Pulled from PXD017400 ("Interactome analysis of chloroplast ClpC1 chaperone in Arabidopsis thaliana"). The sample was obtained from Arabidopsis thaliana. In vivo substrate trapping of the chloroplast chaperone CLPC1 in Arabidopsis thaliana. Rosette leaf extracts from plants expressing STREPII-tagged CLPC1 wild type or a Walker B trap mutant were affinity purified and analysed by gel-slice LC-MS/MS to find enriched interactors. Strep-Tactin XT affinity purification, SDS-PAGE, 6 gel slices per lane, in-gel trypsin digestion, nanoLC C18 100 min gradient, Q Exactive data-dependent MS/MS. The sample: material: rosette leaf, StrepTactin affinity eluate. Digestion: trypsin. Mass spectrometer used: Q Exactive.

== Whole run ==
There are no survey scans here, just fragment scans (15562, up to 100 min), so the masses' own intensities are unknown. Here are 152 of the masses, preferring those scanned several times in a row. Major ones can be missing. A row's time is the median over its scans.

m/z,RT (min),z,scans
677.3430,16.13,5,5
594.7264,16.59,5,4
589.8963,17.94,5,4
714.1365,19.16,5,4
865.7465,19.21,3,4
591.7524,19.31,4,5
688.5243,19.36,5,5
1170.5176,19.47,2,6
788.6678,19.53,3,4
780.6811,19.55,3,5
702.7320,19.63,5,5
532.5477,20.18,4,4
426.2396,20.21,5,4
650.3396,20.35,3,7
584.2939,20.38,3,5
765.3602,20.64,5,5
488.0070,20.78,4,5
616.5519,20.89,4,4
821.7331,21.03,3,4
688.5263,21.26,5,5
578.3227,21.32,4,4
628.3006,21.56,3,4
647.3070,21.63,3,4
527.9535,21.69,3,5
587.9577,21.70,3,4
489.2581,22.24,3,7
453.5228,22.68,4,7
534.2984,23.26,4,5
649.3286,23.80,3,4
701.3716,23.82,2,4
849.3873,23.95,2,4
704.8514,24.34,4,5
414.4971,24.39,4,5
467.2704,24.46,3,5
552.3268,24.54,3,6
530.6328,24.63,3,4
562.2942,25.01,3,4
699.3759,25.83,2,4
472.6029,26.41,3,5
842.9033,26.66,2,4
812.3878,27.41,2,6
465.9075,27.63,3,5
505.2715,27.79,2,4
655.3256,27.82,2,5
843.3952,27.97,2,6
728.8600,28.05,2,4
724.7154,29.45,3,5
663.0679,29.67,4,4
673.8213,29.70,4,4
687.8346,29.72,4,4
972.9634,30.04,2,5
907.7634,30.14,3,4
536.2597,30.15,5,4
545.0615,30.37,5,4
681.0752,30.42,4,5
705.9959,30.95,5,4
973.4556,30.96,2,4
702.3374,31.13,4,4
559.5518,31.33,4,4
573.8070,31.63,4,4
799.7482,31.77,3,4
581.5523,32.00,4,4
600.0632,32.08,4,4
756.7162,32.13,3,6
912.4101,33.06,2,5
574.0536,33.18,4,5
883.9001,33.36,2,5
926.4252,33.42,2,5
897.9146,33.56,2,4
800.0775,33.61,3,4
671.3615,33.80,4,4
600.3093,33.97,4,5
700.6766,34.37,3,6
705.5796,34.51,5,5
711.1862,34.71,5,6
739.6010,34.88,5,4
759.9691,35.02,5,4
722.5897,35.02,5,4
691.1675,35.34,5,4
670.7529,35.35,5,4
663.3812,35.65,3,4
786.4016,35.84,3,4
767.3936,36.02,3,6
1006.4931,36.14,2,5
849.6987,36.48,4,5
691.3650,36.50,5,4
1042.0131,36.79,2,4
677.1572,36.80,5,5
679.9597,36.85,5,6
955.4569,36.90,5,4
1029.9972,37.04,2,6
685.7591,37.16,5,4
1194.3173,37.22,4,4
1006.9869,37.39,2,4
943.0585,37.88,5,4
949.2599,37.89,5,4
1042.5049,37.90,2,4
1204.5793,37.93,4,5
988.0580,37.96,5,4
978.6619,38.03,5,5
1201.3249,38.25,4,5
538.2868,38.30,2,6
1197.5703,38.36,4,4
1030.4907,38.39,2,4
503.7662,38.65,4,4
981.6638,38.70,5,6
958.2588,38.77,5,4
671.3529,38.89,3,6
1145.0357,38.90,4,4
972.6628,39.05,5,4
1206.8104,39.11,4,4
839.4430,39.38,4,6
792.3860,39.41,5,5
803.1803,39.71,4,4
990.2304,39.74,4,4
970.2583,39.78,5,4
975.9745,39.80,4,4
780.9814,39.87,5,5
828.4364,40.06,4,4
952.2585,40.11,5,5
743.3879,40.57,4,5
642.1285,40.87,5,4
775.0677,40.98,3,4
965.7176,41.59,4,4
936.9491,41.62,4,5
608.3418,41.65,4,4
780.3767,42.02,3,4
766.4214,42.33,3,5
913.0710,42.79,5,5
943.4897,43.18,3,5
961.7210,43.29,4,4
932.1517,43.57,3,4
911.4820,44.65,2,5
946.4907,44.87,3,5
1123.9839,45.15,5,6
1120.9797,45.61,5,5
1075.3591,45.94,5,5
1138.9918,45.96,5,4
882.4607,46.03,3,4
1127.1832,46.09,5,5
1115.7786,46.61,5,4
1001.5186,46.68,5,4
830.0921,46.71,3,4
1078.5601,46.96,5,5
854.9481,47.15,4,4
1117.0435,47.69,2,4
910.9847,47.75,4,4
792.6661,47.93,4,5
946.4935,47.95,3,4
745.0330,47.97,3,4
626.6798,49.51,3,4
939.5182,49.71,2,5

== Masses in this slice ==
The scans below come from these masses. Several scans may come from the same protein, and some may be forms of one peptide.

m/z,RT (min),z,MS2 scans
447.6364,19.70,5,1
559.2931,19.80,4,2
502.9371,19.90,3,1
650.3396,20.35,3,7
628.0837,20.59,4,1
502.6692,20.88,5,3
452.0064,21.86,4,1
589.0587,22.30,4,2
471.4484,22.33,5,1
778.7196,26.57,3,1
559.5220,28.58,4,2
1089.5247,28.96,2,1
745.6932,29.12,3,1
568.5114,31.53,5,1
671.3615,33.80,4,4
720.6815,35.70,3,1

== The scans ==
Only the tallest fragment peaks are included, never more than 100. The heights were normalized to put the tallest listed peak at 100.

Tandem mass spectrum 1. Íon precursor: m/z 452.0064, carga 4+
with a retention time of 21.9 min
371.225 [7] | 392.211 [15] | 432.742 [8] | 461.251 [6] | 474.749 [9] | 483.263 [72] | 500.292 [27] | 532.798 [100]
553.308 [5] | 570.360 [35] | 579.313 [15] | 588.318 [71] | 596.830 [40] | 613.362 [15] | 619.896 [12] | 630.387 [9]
Shortlist: {"KEIELQVTERFKER": 0.90}
Labelled peaks:
y6^2	432.74
y7^2 +T	483.26
y8^2 +V	532.80
y9^2 +Q	596.83
b3 +KEI	371.23
b5 +EL	613.36
y7-NH3^2	474.75
y9-NH3^2	588.32

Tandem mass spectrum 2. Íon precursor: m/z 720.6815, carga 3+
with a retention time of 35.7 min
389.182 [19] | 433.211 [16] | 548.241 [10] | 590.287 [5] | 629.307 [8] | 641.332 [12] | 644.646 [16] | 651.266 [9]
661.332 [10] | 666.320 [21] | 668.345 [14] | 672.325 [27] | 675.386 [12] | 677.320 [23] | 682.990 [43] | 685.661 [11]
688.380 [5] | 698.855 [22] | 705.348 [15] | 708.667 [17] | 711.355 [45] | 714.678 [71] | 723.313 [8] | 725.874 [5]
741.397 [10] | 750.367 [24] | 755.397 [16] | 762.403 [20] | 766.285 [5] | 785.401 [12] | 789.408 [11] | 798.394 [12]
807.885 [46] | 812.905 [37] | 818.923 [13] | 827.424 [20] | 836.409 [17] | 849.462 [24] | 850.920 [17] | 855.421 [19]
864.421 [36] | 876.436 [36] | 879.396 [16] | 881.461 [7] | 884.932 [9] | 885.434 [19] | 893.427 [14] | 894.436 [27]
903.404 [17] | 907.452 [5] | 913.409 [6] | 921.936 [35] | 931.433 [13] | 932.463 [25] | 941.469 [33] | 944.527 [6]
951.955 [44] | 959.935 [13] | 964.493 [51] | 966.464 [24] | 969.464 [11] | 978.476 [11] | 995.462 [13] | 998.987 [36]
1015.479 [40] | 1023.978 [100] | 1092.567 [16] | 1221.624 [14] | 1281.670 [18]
Shortlist: unknown

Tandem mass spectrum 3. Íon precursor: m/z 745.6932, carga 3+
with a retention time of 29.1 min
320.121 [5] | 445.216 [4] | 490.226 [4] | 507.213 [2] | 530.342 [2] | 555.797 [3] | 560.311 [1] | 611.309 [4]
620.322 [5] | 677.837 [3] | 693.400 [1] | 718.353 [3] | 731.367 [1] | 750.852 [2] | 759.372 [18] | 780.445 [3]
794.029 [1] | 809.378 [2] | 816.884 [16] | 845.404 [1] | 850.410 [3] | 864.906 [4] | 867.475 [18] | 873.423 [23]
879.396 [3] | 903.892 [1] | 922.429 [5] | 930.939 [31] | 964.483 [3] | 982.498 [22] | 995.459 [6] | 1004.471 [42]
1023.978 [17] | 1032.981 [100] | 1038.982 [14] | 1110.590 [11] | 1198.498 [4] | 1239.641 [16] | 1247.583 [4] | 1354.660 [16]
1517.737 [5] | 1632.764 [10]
Shortlist: unknown

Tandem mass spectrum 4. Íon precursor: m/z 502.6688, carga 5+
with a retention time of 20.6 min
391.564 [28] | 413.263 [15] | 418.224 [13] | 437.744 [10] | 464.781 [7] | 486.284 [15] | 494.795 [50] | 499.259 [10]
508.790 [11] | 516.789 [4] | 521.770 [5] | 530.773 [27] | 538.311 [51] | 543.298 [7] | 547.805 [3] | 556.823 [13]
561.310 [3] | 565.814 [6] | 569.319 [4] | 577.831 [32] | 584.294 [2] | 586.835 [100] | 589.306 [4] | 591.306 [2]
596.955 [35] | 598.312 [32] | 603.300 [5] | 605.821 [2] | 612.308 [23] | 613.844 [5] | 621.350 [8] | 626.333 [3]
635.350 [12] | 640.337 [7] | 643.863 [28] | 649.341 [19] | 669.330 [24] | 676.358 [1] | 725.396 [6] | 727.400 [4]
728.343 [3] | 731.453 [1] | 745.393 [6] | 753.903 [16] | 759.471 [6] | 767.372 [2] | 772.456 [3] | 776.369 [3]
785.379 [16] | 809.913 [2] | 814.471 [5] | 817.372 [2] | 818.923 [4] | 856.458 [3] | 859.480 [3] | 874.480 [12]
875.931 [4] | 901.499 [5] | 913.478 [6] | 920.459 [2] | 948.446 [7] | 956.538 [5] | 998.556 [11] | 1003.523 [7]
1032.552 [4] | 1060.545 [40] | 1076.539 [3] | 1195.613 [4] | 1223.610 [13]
Shortlist: {"FKERVVDEGYNPSYGARPLRR": 0.99}
Labelled peaks:
y7^2	413.26
y8^2 +Y	494.80
y9^2 +S	538.31
y10^2 +P	586.84
y10^3	391.56
y11^2 +N	643.86
y12^2 +Y	725.40
y13^2 +G	753.90
y15^2 +DE	875.93
y15^3	584.29
y19^3	745.39
b7	874.48
b7^2	437.74
b8 +E	1003.52
b9 +G	1060.55
b9^2	530.77
b10 +Y	1223.61
b10^2	612.31
b11^2 +N	669.33
y8-NH3^2	486.28
y10-H2O^2	577.83
y11-NH3^2	635.35
y14-NH3^2	809.91
b9-H2O^2	521.77
b10-H2O^2	603.30
a9	1032.55
a10	1195.61
parent-NH3^5	499.26

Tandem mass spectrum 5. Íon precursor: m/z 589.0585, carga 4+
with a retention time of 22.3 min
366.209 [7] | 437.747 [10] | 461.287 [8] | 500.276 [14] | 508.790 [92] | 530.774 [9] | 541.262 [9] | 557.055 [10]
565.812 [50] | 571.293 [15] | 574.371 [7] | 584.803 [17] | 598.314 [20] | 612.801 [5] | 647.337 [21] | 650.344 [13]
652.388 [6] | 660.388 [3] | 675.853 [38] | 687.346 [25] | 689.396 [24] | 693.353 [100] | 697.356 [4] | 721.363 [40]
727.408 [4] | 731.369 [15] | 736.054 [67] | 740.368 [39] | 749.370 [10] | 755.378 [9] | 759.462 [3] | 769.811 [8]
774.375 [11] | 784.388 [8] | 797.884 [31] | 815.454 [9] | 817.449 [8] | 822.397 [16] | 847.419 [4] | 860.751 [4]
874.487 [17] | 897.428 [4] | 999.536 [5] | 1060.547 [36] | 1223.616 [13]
Relative to scan 4, the neutral mass is about 156.10 Da lighter. Shared peaks include scan 4's b7, b7^2, b9, b9^2 and b10. Moved by the same mass, divided by the ion's charge: scan 4's y10^2 to 508.79 (y9^2 here), y11^2 to 565.81 (y10^2 here), y12^2 to 647.34 (y11^2 here), y13^2 to 675.85 (y12^2 here), y15^2 to 797.88 (y14^2 here).
Shortlist: {"FKERVVDEGYNPSYGARPLR": 0.99}
Labelled peaks:
y9^2	508.79
y10^2 +N	565.81
y11^2 +Y	647.34
y12^2 +G	675.85
y13^2 +E	740.37
y14^2 +D	797.88
y15^2 +V	847.42
y16^3 +V	598.31
y17^3 +R	650.34
y18^3 +E	693.35
y19^3 +K	736.05
b5	660.39
b6 +V	759.46
b7 +D	874.49
b7^2	437.75
b9 +EG	1060.55
b9^2	530.77
b10 +Y	1223.62
y6-NH3	652.39
y7-NH3	815.45
y9-NH3	999.54
y9-NH3^2	500.28
y13-H2O^2	731.37
parent-NH3^4	584.80

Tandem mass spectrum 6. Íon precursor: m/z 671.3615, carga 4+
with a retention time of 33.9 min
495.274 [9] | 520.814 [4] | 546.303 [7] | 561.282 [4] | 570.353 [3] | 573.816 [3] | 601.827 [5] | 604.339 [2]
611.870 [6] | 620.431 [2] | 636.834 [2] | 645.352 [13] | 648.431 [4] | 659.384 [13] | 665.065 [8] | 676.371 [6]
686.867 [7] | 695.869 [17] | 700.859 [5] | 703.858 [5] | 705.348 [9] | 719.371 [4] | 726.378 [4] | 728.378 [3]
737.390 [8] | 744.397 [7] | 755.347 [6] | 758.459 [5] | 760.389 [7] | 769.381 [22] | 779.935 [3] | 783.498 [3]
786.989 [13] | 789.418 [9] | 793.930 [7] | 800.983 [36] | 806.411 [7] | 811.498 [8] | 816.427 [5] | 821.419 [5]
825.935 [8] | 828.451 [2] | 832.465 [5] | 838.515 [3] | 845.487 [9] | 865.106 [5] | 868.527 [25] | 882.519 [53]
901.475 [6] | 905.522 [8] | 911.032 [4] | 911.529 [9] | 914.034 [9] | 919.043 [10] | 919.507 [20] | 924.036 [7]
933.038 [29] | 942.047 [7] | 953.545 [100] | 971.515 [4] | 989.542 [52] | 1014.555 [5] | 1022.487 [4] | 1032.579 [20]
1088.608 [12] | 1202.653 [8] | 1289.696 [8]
Shortlist: {"TVDFKNTLLIM[+15.9949]TSNVGSSVIEKGGR": 0.99}
Labelled peaks:
y5	546.30
y6 +I	659.38
y7 +V	758.46
y8 +S	845.49
y10 +GS	989.54
y10^2	495.27
y11 +V	1088.61
y12 +N	1202.65
y12^2	601.83
y13 +S	1289.70
y13^2	645.35
y14^2 +T	695.87
y15^2 +M[+15.9949]	769.38
y16^2 +I	825.94
b6	705.35
b7 +T	806.41
b8 +L	919.51
b9 +L	1032.58
y8-NH3	828.45
y10-H2O	971.52
y13-NH3^2	636.83
y14-H2O^2	686.87
y15-CH4SO^2	737.39
y15-H2O^2	760.39
y16-CH4SO^2	793.93
b8-H2O	901.48
b9-H2O	1014.56

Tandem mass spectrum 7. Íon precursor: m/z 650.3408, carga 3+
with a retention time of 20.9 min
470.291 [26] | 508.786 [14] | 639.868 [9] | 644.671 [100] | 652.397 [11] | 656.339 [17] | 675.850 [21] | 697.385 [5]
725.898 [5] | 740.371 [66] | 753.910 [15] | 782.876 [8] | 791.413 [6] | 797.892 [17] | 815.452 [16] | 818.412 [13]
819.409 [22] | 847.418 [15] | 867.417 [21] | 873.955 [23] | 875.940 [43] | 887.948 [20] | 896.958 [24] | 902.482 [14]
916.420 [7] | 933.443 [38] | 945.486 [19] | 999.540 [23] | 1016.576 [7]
Compared with scan 5, this peptide measures about 404.20 Da lighter. Recurring here: scan 5's y9^2, y12^2, y13^2, y14^2 and y15^2. Shifted by that mass: scan 5's b9 to 656.34 (b6 here), b10 to 819.41 (b7 here).
Shortlist: {"RVVDEGYNPSYGARPLR": 0.99}
Labelled peaks:
y9	1016.58
y9^2	508.79
y12^2 +GYN	675.85
y13^2 +E	740.37
y14^2 +D	797.89
y15^2 +V	847.42
y16^2 +V	896.96
b6	656.34
b7 +Y	819.41
b8 +N	933.44
b14^2	782.88
b16^2 +PL	887.95
y6-NH3	652.40
y7-NH3	815.45
y8-NH3	902.48
y9-NH3	999.54
b8-NH3	916.42
parent-NH3^3	644.67

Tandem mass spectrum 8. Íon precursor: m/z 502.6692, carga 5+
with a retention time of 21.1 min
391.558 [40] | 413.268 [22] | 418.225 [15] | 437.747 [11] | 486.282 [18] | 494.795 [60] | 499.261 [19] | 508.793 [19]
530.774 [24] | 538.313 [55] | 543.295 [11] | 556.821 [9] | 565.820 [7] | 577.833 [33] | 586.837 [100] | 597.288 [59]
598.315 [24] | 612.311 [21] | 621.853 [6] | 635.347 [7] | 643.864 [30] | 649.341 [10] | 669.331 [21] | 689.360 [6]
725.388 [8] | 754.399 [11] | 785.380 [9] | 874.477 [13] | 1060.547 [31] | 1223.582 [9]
The same precursor as scan 4. Shared peaks include scan 4's b11^2, y7^2, y8^2, y9^2, y10^2, y10^3, y11^2 and y12^2.
Shortlist: {"FKERVVDEGYNPSYGARPLRR": 0.90}
Labelled peaks:
y7^2	413.27
y8^2 +Y	494.80
y9^2 +S	538.31
y10^2 +P	586.84
y10^3	391.56
y11^2 +N	643.86
y12^2 +Y	725.39
b7	874.48
b7^2	437.75
b9 +EG	1060.55
b9^2	530.77
b10 +Y	1223.58
b10^2	612.31
b11^2 +N	669.33
y8-NH3^2	486.28
y10-H2O^2	577.83
y11-NH3^2	635.35
b4-H2O	543.30
parent-NH3^5	499.26

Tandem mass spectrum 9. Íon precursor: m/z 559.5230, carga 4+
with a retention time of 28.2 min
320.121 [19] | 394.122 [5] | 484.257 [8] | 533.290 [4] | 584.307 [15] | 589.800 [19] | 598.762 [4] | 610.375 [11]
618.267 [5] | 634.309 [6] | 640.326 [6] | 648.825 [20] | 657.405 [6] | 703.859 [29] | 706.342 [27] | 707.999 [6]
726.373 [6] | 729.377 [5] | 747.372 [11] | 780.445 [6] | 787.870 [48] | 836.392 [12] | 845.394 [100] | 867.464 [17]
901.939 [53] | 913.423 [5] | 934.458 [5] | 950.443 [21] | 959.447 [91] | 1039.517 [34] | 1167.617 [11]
Shortlist: {"IGFDLDYDEKD[+57.0215]SSYNRIK": 0.60, "IGFDLDYDEK[+57.0215]DSSYNRIK": 0.10}
The doubt is over which residue is modified.
Labelled peaks (first sequence):
y6	780.45
y7 +S	867.46
y8 +D[+57.0215]	1039.52
y9 +K	1167.62
y9^2	584.31
y10^2 +E	648.83
y11^2 +D	706.34
y12^2 +Y	787.87
y13^2 +D	845.39
y14^2 +L	901.94
y15^2 +D	959.45
y17^3 +GF	708.00
y10-NH3^2	640.33
y13-H2O^2	836.39
y15-H2O^2	950.44
int DYD	394.12

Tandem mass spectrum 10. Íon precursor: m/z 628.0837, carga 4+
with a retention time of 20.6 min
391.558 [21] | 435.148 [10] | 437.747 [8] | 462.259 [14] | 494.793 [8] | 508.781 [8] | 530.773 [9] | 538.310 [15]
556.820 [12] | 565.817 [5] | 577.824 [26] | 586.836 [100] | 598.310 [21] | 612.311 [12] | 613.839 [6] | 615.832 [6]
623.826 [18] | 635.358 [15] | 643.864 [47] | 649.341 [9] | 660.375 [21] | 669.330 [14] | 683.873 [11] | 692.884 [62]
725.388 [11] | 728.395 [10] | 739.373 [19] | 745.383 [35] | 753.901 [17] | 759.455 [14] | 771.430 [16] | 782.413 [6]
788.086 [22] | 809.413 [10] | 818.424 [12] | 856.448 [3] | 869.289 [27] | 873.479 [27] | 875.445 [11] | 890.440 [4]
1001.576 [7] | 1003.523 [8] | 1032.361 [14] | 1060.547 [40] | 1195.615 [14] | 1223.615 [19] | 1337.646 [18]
The same neutral mass as scan 4, at another charge and at about the same time. The peaks in common include that scan's y8^2, y9^2, y10^2, y10^3, y11^2, y12^2, y13^2 and y19^3.
Shortlist: {"FKERVVDEGYNPSYGARPLRR": 0.99}
Labelled peaks:
y8^2	494.79
y9^2 +S	538.31
y10^2 +P	586.84
y10^3	391.56
y11^2 +N	643.86
y12^2 +Y	725.39
y13^2 +G	753.90
y14^2 +E	818.42
y19^3	745.38
y20^3 +K	788.09
b5	660.38
b6 +V	759.46
b7^2 +D	437.75
b8 +E	1003.52
b9 +G	1060.55
b9^2	530.77
b10 +Y	1223.62
b10^2	612.31
b11 +N	1337.65
b11^2	669.33
y10-H2O^2	577.82
y14-H2O^2	809.41
a10	1195.62
parent-NH3^4	623.83

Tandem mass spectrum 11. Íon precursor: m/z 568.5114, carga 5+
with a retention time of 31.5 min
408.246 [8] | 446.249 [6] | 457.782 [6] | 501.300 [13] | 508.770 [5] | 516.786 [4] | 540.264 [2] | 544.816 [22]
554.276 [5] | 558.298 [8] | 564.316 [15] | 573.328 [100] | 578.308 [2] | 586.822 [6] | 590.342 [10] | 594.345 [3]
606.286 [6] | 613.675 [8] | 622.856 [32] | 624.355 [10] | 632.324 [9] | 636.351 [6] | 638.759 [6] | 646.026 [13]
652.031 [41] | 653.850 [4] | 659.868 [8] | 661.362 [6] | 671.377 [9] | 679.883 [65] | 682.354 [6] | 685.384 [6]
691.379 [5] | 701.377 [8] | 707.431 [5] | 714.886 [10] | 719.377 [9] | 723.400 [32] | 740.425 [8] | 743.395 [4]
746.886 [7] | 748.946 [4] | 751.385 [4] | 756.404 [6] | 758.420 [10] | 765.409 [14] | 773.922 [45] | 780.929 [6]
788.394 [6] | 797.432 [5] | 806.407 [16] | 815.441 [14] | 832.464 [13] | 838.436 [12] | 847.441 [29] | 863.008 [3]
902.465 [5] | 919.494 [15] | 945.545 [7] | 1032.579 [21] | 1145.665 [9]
Compared with scan 6, this peptide measures about 156.10 Da heavier. Shared peaks include that scan's b7, b8 and b9. Shifted by that mass, divided by the ion's charge: that scan's y12^2 to 679.88 (y13^2 here), y13^2 to 723.40 (y14^2 here), y14^2 to 773.92 (y15^2 here).
Shortlist: {"TVDFKNTLLIM[+15.9949]TSNVGSSVIEKGGRR": 0.99}
Labelled peaks:
y7^2	408.25
y8^2 +V	457.78
y9^2 +S	501.30
y10^2 +S	544.82
y12^2 +VG	622.86
y13^2 +N	679.88
y14^2 +S	723.40
y15^2 +T	773.92
b7	806.41
b8 +L	919.49
b9 +L	1032.58
b9^2	516.79
b10 +I	1145.67
b10^2	573.33
b15^2	847.44
y6-NH3	685.38
y13-NH3^2	671.38
y14-NH3^2	714.89
y15-NH3^2	765.41
b7-H2O	788.39
b8-NH3	902.47
b15-H2O^2	838.44

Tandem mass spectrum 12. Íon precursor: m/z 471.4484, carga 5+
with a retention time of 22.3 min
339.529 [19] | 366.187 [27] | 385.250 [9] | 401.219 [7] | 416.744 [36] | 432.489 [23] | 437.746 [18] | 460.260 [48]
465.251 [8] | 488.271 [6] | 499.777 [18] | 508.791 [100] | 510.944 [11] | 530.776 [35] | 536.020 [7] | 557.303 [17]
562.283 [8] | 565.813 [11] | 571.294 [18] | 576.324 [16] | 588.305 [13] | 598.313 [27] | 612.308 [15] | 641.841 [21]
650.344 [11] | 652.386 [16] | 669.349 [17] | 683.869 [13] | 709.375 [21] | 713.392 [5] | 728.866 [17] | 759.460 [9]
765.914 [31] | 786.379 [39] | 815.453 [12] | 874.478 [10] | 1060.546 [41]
Same neutral mass as scan 5, at another charge and at about the same time. Shared peaks include scan 5's b7, b7^2, b9, b9^2, y9^2, y10^2, y16^3 and y17^3.
Shortlist: {"FKERVVDEGYNPSYGARPLR": 0.99}
Labelled peaks:
y3 +PLR	385.25
y7^2	416.74
y8^2 +S	460.26
y9^2 +P	508.79
y9^3	339.53
y10^2 +N	565.81
y16^3	598.31
y17^3 +R	650.34
b6	759.46
b7 +D	874.48
b7^2	437.75
b9 +EG	1060.55
b9^2	530.78
b10^2 +Y	612.31
y6-NH3	652.39
y7-NH3	815.45
y9-H2O^2	499.78
y10-NH3^2	557.30

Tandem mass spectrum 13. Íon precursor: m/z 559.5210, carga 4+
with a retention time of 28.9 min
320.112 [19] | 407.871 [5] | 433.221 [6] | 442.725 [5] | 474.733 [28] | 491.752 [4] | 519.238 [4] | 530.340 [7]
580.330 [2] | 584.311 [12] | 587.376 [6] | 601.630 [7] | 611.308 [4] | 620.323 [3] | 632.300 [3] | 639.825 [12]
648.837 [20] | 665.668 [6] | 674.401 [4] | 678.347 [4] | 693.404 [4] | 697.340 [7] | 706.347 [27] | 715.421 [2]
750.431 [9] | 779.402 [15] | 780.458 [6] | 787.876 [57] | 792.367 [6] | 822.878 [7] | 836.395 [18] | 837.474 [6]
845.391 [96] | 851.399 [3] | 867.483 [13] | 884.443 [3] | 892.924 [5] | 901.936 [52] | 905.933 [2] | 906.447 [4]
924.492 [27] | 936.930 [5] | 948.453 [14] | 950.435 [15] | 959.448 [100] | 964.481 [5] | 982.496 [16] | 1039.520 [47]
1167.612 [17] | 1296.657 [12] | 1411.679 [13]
Shortlist: {"IGFDLDYDEK[+57.0215]DSSYNRIK": 0.70}
Labelled peaks:
y4	530.34
y5 +Y	693.40
y8 +DSS	982.50
y8^2	491.75
y9 +K[+57.0215]	1167.61
y9^2	584.31
y10 +E	1296.66
y10^2	648.84
y11 +D	1411.68
y11^2	706.35
y12^2 +Y	787.88
y13^2 +D	845.39
y14^2 +L	901.94
y14^3	601.63
y15^2 +D	959.45
y8-H2O	964.48
y10-H2O^2	639.83
y11-H2O^2	697.34
y13-H2O^2	836.40
y14-H2O^2	892.92
y15-H2O^2	950.44

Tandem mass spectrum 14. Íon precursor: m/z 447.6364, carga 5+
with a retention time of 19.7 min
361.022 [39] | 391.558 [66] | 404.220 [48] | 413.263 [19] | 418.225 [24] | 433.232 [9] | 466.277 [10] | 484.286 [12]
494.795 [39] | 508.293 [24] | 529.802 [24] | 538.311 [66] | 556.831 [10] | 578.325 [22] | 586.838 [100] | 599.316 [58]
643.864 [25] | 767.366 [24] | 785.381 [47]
Against scan 10, this peptide measures about 275.16 Da lighter. Shared peaks include scan 10's y8^2, y9^2, y10^2, y10^3 and y11^2. Moved by the same mass: scan 10's b6 to 484.29 (b4 here), b9 to 785.38 (b7 here).
Shortlist: {"ERVVDEGYNPSYGARPLRR": 0.90}
Labelled peaks:
y7^2	413.26
y8^2 +Y	494.80
y9^2 +S	538.31
y10^2 +P	586.84
y10^3	391.56
y11^2 +N	643.86
b4	484.29
b5 +D	599.32
b7 +EG	785.38
y9-NH3^2	529.80
y10-NH3^2	578.33
b4-H2O	466.28
b7-H2O	767.37

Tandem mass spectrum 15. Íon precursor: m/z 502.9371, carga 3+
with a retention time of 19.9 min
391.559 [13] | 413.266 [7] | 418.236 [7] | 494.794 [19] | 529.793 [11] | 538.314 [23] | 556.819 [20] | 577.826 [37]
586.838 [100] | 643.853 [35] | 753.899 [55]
Against scan 14, this peptide measures about 727.36 Da lighter. The peaks in common include scan 14's y7^2, y8^2, y9^2, y10^2, y10^3 and y11^2.
Shortlist: {"GYNPSYGARPLRR": 0.90}
Labelled peaks:
y7^2	413.27
y8^2 +Y	494.79
y9^2 +S	538.31
y10^2 +P	586.84
y10^3	391.56
y11^2 +N	643.85
y9-NH3^2	529.79
y10-H2O^2	577.83
parent^2	753.90

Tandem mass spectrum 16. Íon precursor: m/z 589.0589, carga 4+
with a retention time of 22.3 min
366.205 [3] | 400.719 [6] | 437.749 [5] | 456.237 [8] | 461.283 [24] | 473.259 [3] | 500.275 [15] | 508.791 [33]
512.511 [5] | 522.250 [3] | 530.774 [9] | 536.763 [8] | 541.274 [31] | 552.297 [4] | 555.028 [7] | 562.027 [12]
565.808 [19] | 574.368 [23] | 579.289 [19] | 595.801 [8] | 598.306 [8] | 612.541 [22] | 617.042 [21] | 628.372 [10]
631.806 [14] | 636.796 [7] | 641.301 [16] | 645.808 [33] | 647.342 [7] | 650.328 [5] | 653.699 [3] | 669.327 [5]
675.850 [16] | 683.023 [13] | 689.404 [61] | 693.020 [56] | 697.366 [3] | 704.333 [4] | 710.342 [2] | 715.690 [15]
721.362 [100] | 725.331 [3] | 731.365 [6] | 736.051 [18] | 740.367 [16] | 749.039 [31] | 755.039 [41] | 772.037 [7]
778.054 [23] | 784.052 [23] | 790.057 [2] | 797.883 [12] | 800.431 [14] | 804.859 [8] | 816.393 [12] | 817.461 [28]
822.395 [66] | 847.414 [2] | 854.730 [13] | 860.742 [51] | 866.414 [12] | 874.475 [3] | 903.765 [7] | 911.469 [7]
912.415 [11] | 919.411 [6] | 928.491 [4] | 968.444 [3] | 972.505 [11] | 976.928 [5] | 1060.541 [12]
Same neutral mass as scan 12, in a different charge state and at about the same time. Shared peaks include scan 12's b7, b7^2, b9, b9^2, y9^2, y10^2, y16^3 and y17^3.
Shortlist: {"FKERVVDEGYNPSYGARPLR": 0.99}
Labelled peaks:
y9^2	508.79
y10^2 +N	565.81
y11^2 +Y	647.34
y12^2 +G	675.85
y13^2 +E	740.37
y14^2 +D	797.88
y15^2 +V	847.41
y16^3 +V	598.31
y17^3 +R	650.33
y19^3 +KE	736.05
b7	874.48
b7^2	437.75
b9 +EG	1060.54
b9^2	530.77
b11^2 +YN	669.33
y9-NH3^2	500.28
y13-H2O^2	731.37

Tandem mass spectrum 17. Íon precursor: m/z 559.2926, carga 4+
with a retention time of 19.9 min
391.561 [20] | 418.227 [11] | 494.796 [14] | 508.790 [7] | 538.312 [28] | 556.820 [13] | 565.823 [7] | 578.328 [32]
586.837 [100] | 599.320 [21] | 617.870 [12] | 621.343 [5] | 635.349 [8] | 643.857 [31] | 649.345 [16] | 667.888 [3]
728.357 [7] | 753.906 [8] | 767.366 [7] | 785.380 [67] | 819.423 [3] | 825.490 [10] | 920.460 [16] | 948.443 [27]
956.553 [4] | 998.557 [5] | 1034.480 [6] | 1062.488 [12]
Same neutral mass as scan 14, at another charge and at about the same time. Recurring here: scan 14's b5, b7, y8^2, y9^2, y10^2, y10^3 and y11^2.
Shortlist: {"ERVVDEGYNPSYGARPLRR": 0.90}
Labelled peaks:
y8^2	494.80
y9^2 +S	538.31
y10^2 +P	586.84
y10^3	391.56
y11^2 +N	643.86
y13^2 +GY	753.91
b5	599.32
b6 +E	728.36
b7 +G	785.38
b8 +Y	948.44
b9 +N	1062.49
y10-NH3^2	578.33
y11-NH3^2	635.35
b7-H2O	767.37

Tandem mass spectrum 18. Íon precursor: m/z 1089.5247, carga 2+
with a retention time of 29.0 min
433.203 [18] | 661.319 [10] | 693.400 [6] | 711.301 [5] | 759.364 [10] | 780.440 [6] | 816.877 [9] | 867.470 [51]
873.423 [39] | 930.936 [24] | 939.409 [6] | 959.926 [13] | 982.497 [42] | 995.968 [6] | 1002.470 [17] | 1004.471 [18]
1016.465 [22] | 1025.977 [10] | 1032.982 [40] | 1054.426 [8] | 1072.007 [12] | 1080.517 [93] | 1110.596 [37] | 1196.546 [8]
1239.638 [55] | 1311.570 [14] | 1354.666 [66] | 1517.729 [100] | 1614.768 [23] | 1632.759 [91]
Shortlist: {"IGFDLDYDEKDSSYNRIK": 0.99}
Labelled peaks:
y5	693.40
y6 +S	780.44
y7 +S	867.47
y8 +D	982.50
y9 +K	1110.60
y10 +E	1239.64
y11 +D	1354.67
y12 +Y	1517.73
y12^2	759.36
y13 +D	1632.76
y13^2	816.88
y14^2 +L	873.42
y15^2 +D	930.94
y16^2 +F	1004.47
y17^2 +G	1032.98
b4	433.20
b6 +LD	661.32
b8 +YD	939.41
b10 +EK	1196.55
b11 +D	1311.57
b16^2	959.93
b17^2 +I	1016.47
y13-H2O	1614.77
y16-NH3^2	995.97
parent-H2O^2	1080.52

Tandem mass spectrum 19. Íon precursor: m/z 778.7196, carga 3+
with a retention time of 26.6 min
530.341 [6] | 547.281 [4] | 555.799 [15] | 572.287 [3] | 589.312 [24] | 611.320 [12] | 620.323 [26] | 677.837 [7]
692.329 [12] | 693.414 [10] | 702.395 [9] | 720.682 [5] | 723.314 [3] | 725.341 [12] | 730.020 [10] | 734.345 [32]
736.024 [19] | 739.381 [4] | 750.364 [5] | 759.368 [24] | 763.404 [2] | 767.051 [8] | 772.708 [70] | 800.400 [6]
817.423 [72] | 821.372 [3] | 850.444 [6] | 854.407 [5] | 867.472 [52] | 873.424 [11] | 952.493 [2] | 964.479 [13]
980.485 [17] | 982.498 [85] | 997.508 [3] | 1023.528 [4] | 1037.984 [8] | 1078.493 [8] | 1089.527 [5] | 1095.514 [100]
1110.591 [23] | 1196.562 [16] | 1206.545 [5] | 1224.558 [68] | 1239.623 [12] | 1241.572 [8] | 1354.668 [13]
Relative to scan 18, this peptide measures about 156.10 Da heavier. Recurring here: scan 18's y5, y7, y8, y9, y11, y12^2 and y14^2. Moved by the same mass, divided by the ion's charge: scan 18's b4 to 589.31 (b5 here), b6 to 817.42 (b7 here), b8 to 1095.51 (b9 here), b16^2 to 1037.98 (b17^2 here).
Shortlist: {"RIGFDLDYDEKDSSYNRIK": 0.99}
Labelled peaks:
y4	530.34
y5 +Y	693.41
y7 +SS	867.47
y8 +D	982.50
y9 +K	1110.59
y9^2	555.80
y10^2 +E	620.32
y11 +D	1354.67
y11^2	677.84
y12^2 +Y	759.37
y14^2 +LD	873.42
y18^2	1089.53
b5	589.31
b6 +L	702.40
b7 +D	817.42
b8 +Y	980.49
b9 +D	1095.51
b10 +E	1224.56
b12^2 +KD	734.35
b14^2 +SS	821.37
b17^2 +YNR	1037.98
y7-NH3	850.44
y8-H2O	964.48
y9-NH3^2	547.28
y10-H2O^2	611.32
y12-H2O^2	750.36
b5-NH3	572.29
b7-NH3	800.40
b9-NH3	1078.49
b10-H2O	1206.55
b12-H2O^2	725.34
a8	952.49
a10	1196.56
parent-H2O^3	772.71

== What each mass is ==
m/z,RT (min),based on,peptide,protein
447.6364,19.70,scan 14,ERVVDEGYNPSYGARPLRR,CLPC1
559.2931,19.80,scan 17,ERVVDEGYNPSYGARPLRR,CLPC1
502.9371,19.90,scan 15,GYNPSYGARPLRR,CLPC1
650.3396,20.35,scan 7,RVVDEGYNPSYGARPLR,CLPC1
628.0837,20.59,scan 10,FKERVVDEGYNPSYGARPLRR,CLPC1
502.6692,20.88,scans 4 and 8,FKERVVDEGYNPSYGARPLRR,CLPC1
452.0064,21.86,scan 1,KEIELQVTERFKER,CLPC1 (or a close relative)
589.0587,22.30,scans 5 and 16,FKERVVDEGYNPSYGARPLR,CLPC1
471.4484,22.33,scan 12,FKERVVDEGYNPSYGARPLR,CLPC1
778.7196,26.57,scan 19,RIGFDLDYDEKDSSYNRIK,CLPC1
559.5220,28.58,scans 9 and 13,IGFDLDYDEK[+57.0215]DSSYNRIK (uncertain),"CLPC1, if the peptide is right"
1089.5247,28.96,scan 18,IGFDLDYDEKDSSYNRIK,CLPC1
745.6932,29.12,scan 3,unknown,-
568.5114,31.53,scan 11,TVDFKNTLLIM[+15.9949]TSNVGSSVIEKGGRR,CLPC1 (or a close relative)
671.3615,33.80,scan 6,TVDFKNTLLIM[+15.9949]TSNVGSSVIEKGGR,CLPC1 (or a close relative)
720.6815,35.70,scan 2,unknown,-

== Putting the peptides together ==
- Scans 1, 4, 5, 6, 7, 8, 10, 11, 12, 14, 15, 16, 17, 18 and 19: 10 peptides of Chaperone protein ClpC1, chloroplastic (CLPC1, Q9FI56). These scans cover residues 746-789 and 840-870 of its 929 residues. 3 of the peptides could also come from a close relative. Scans 9 and 13 may belong here too.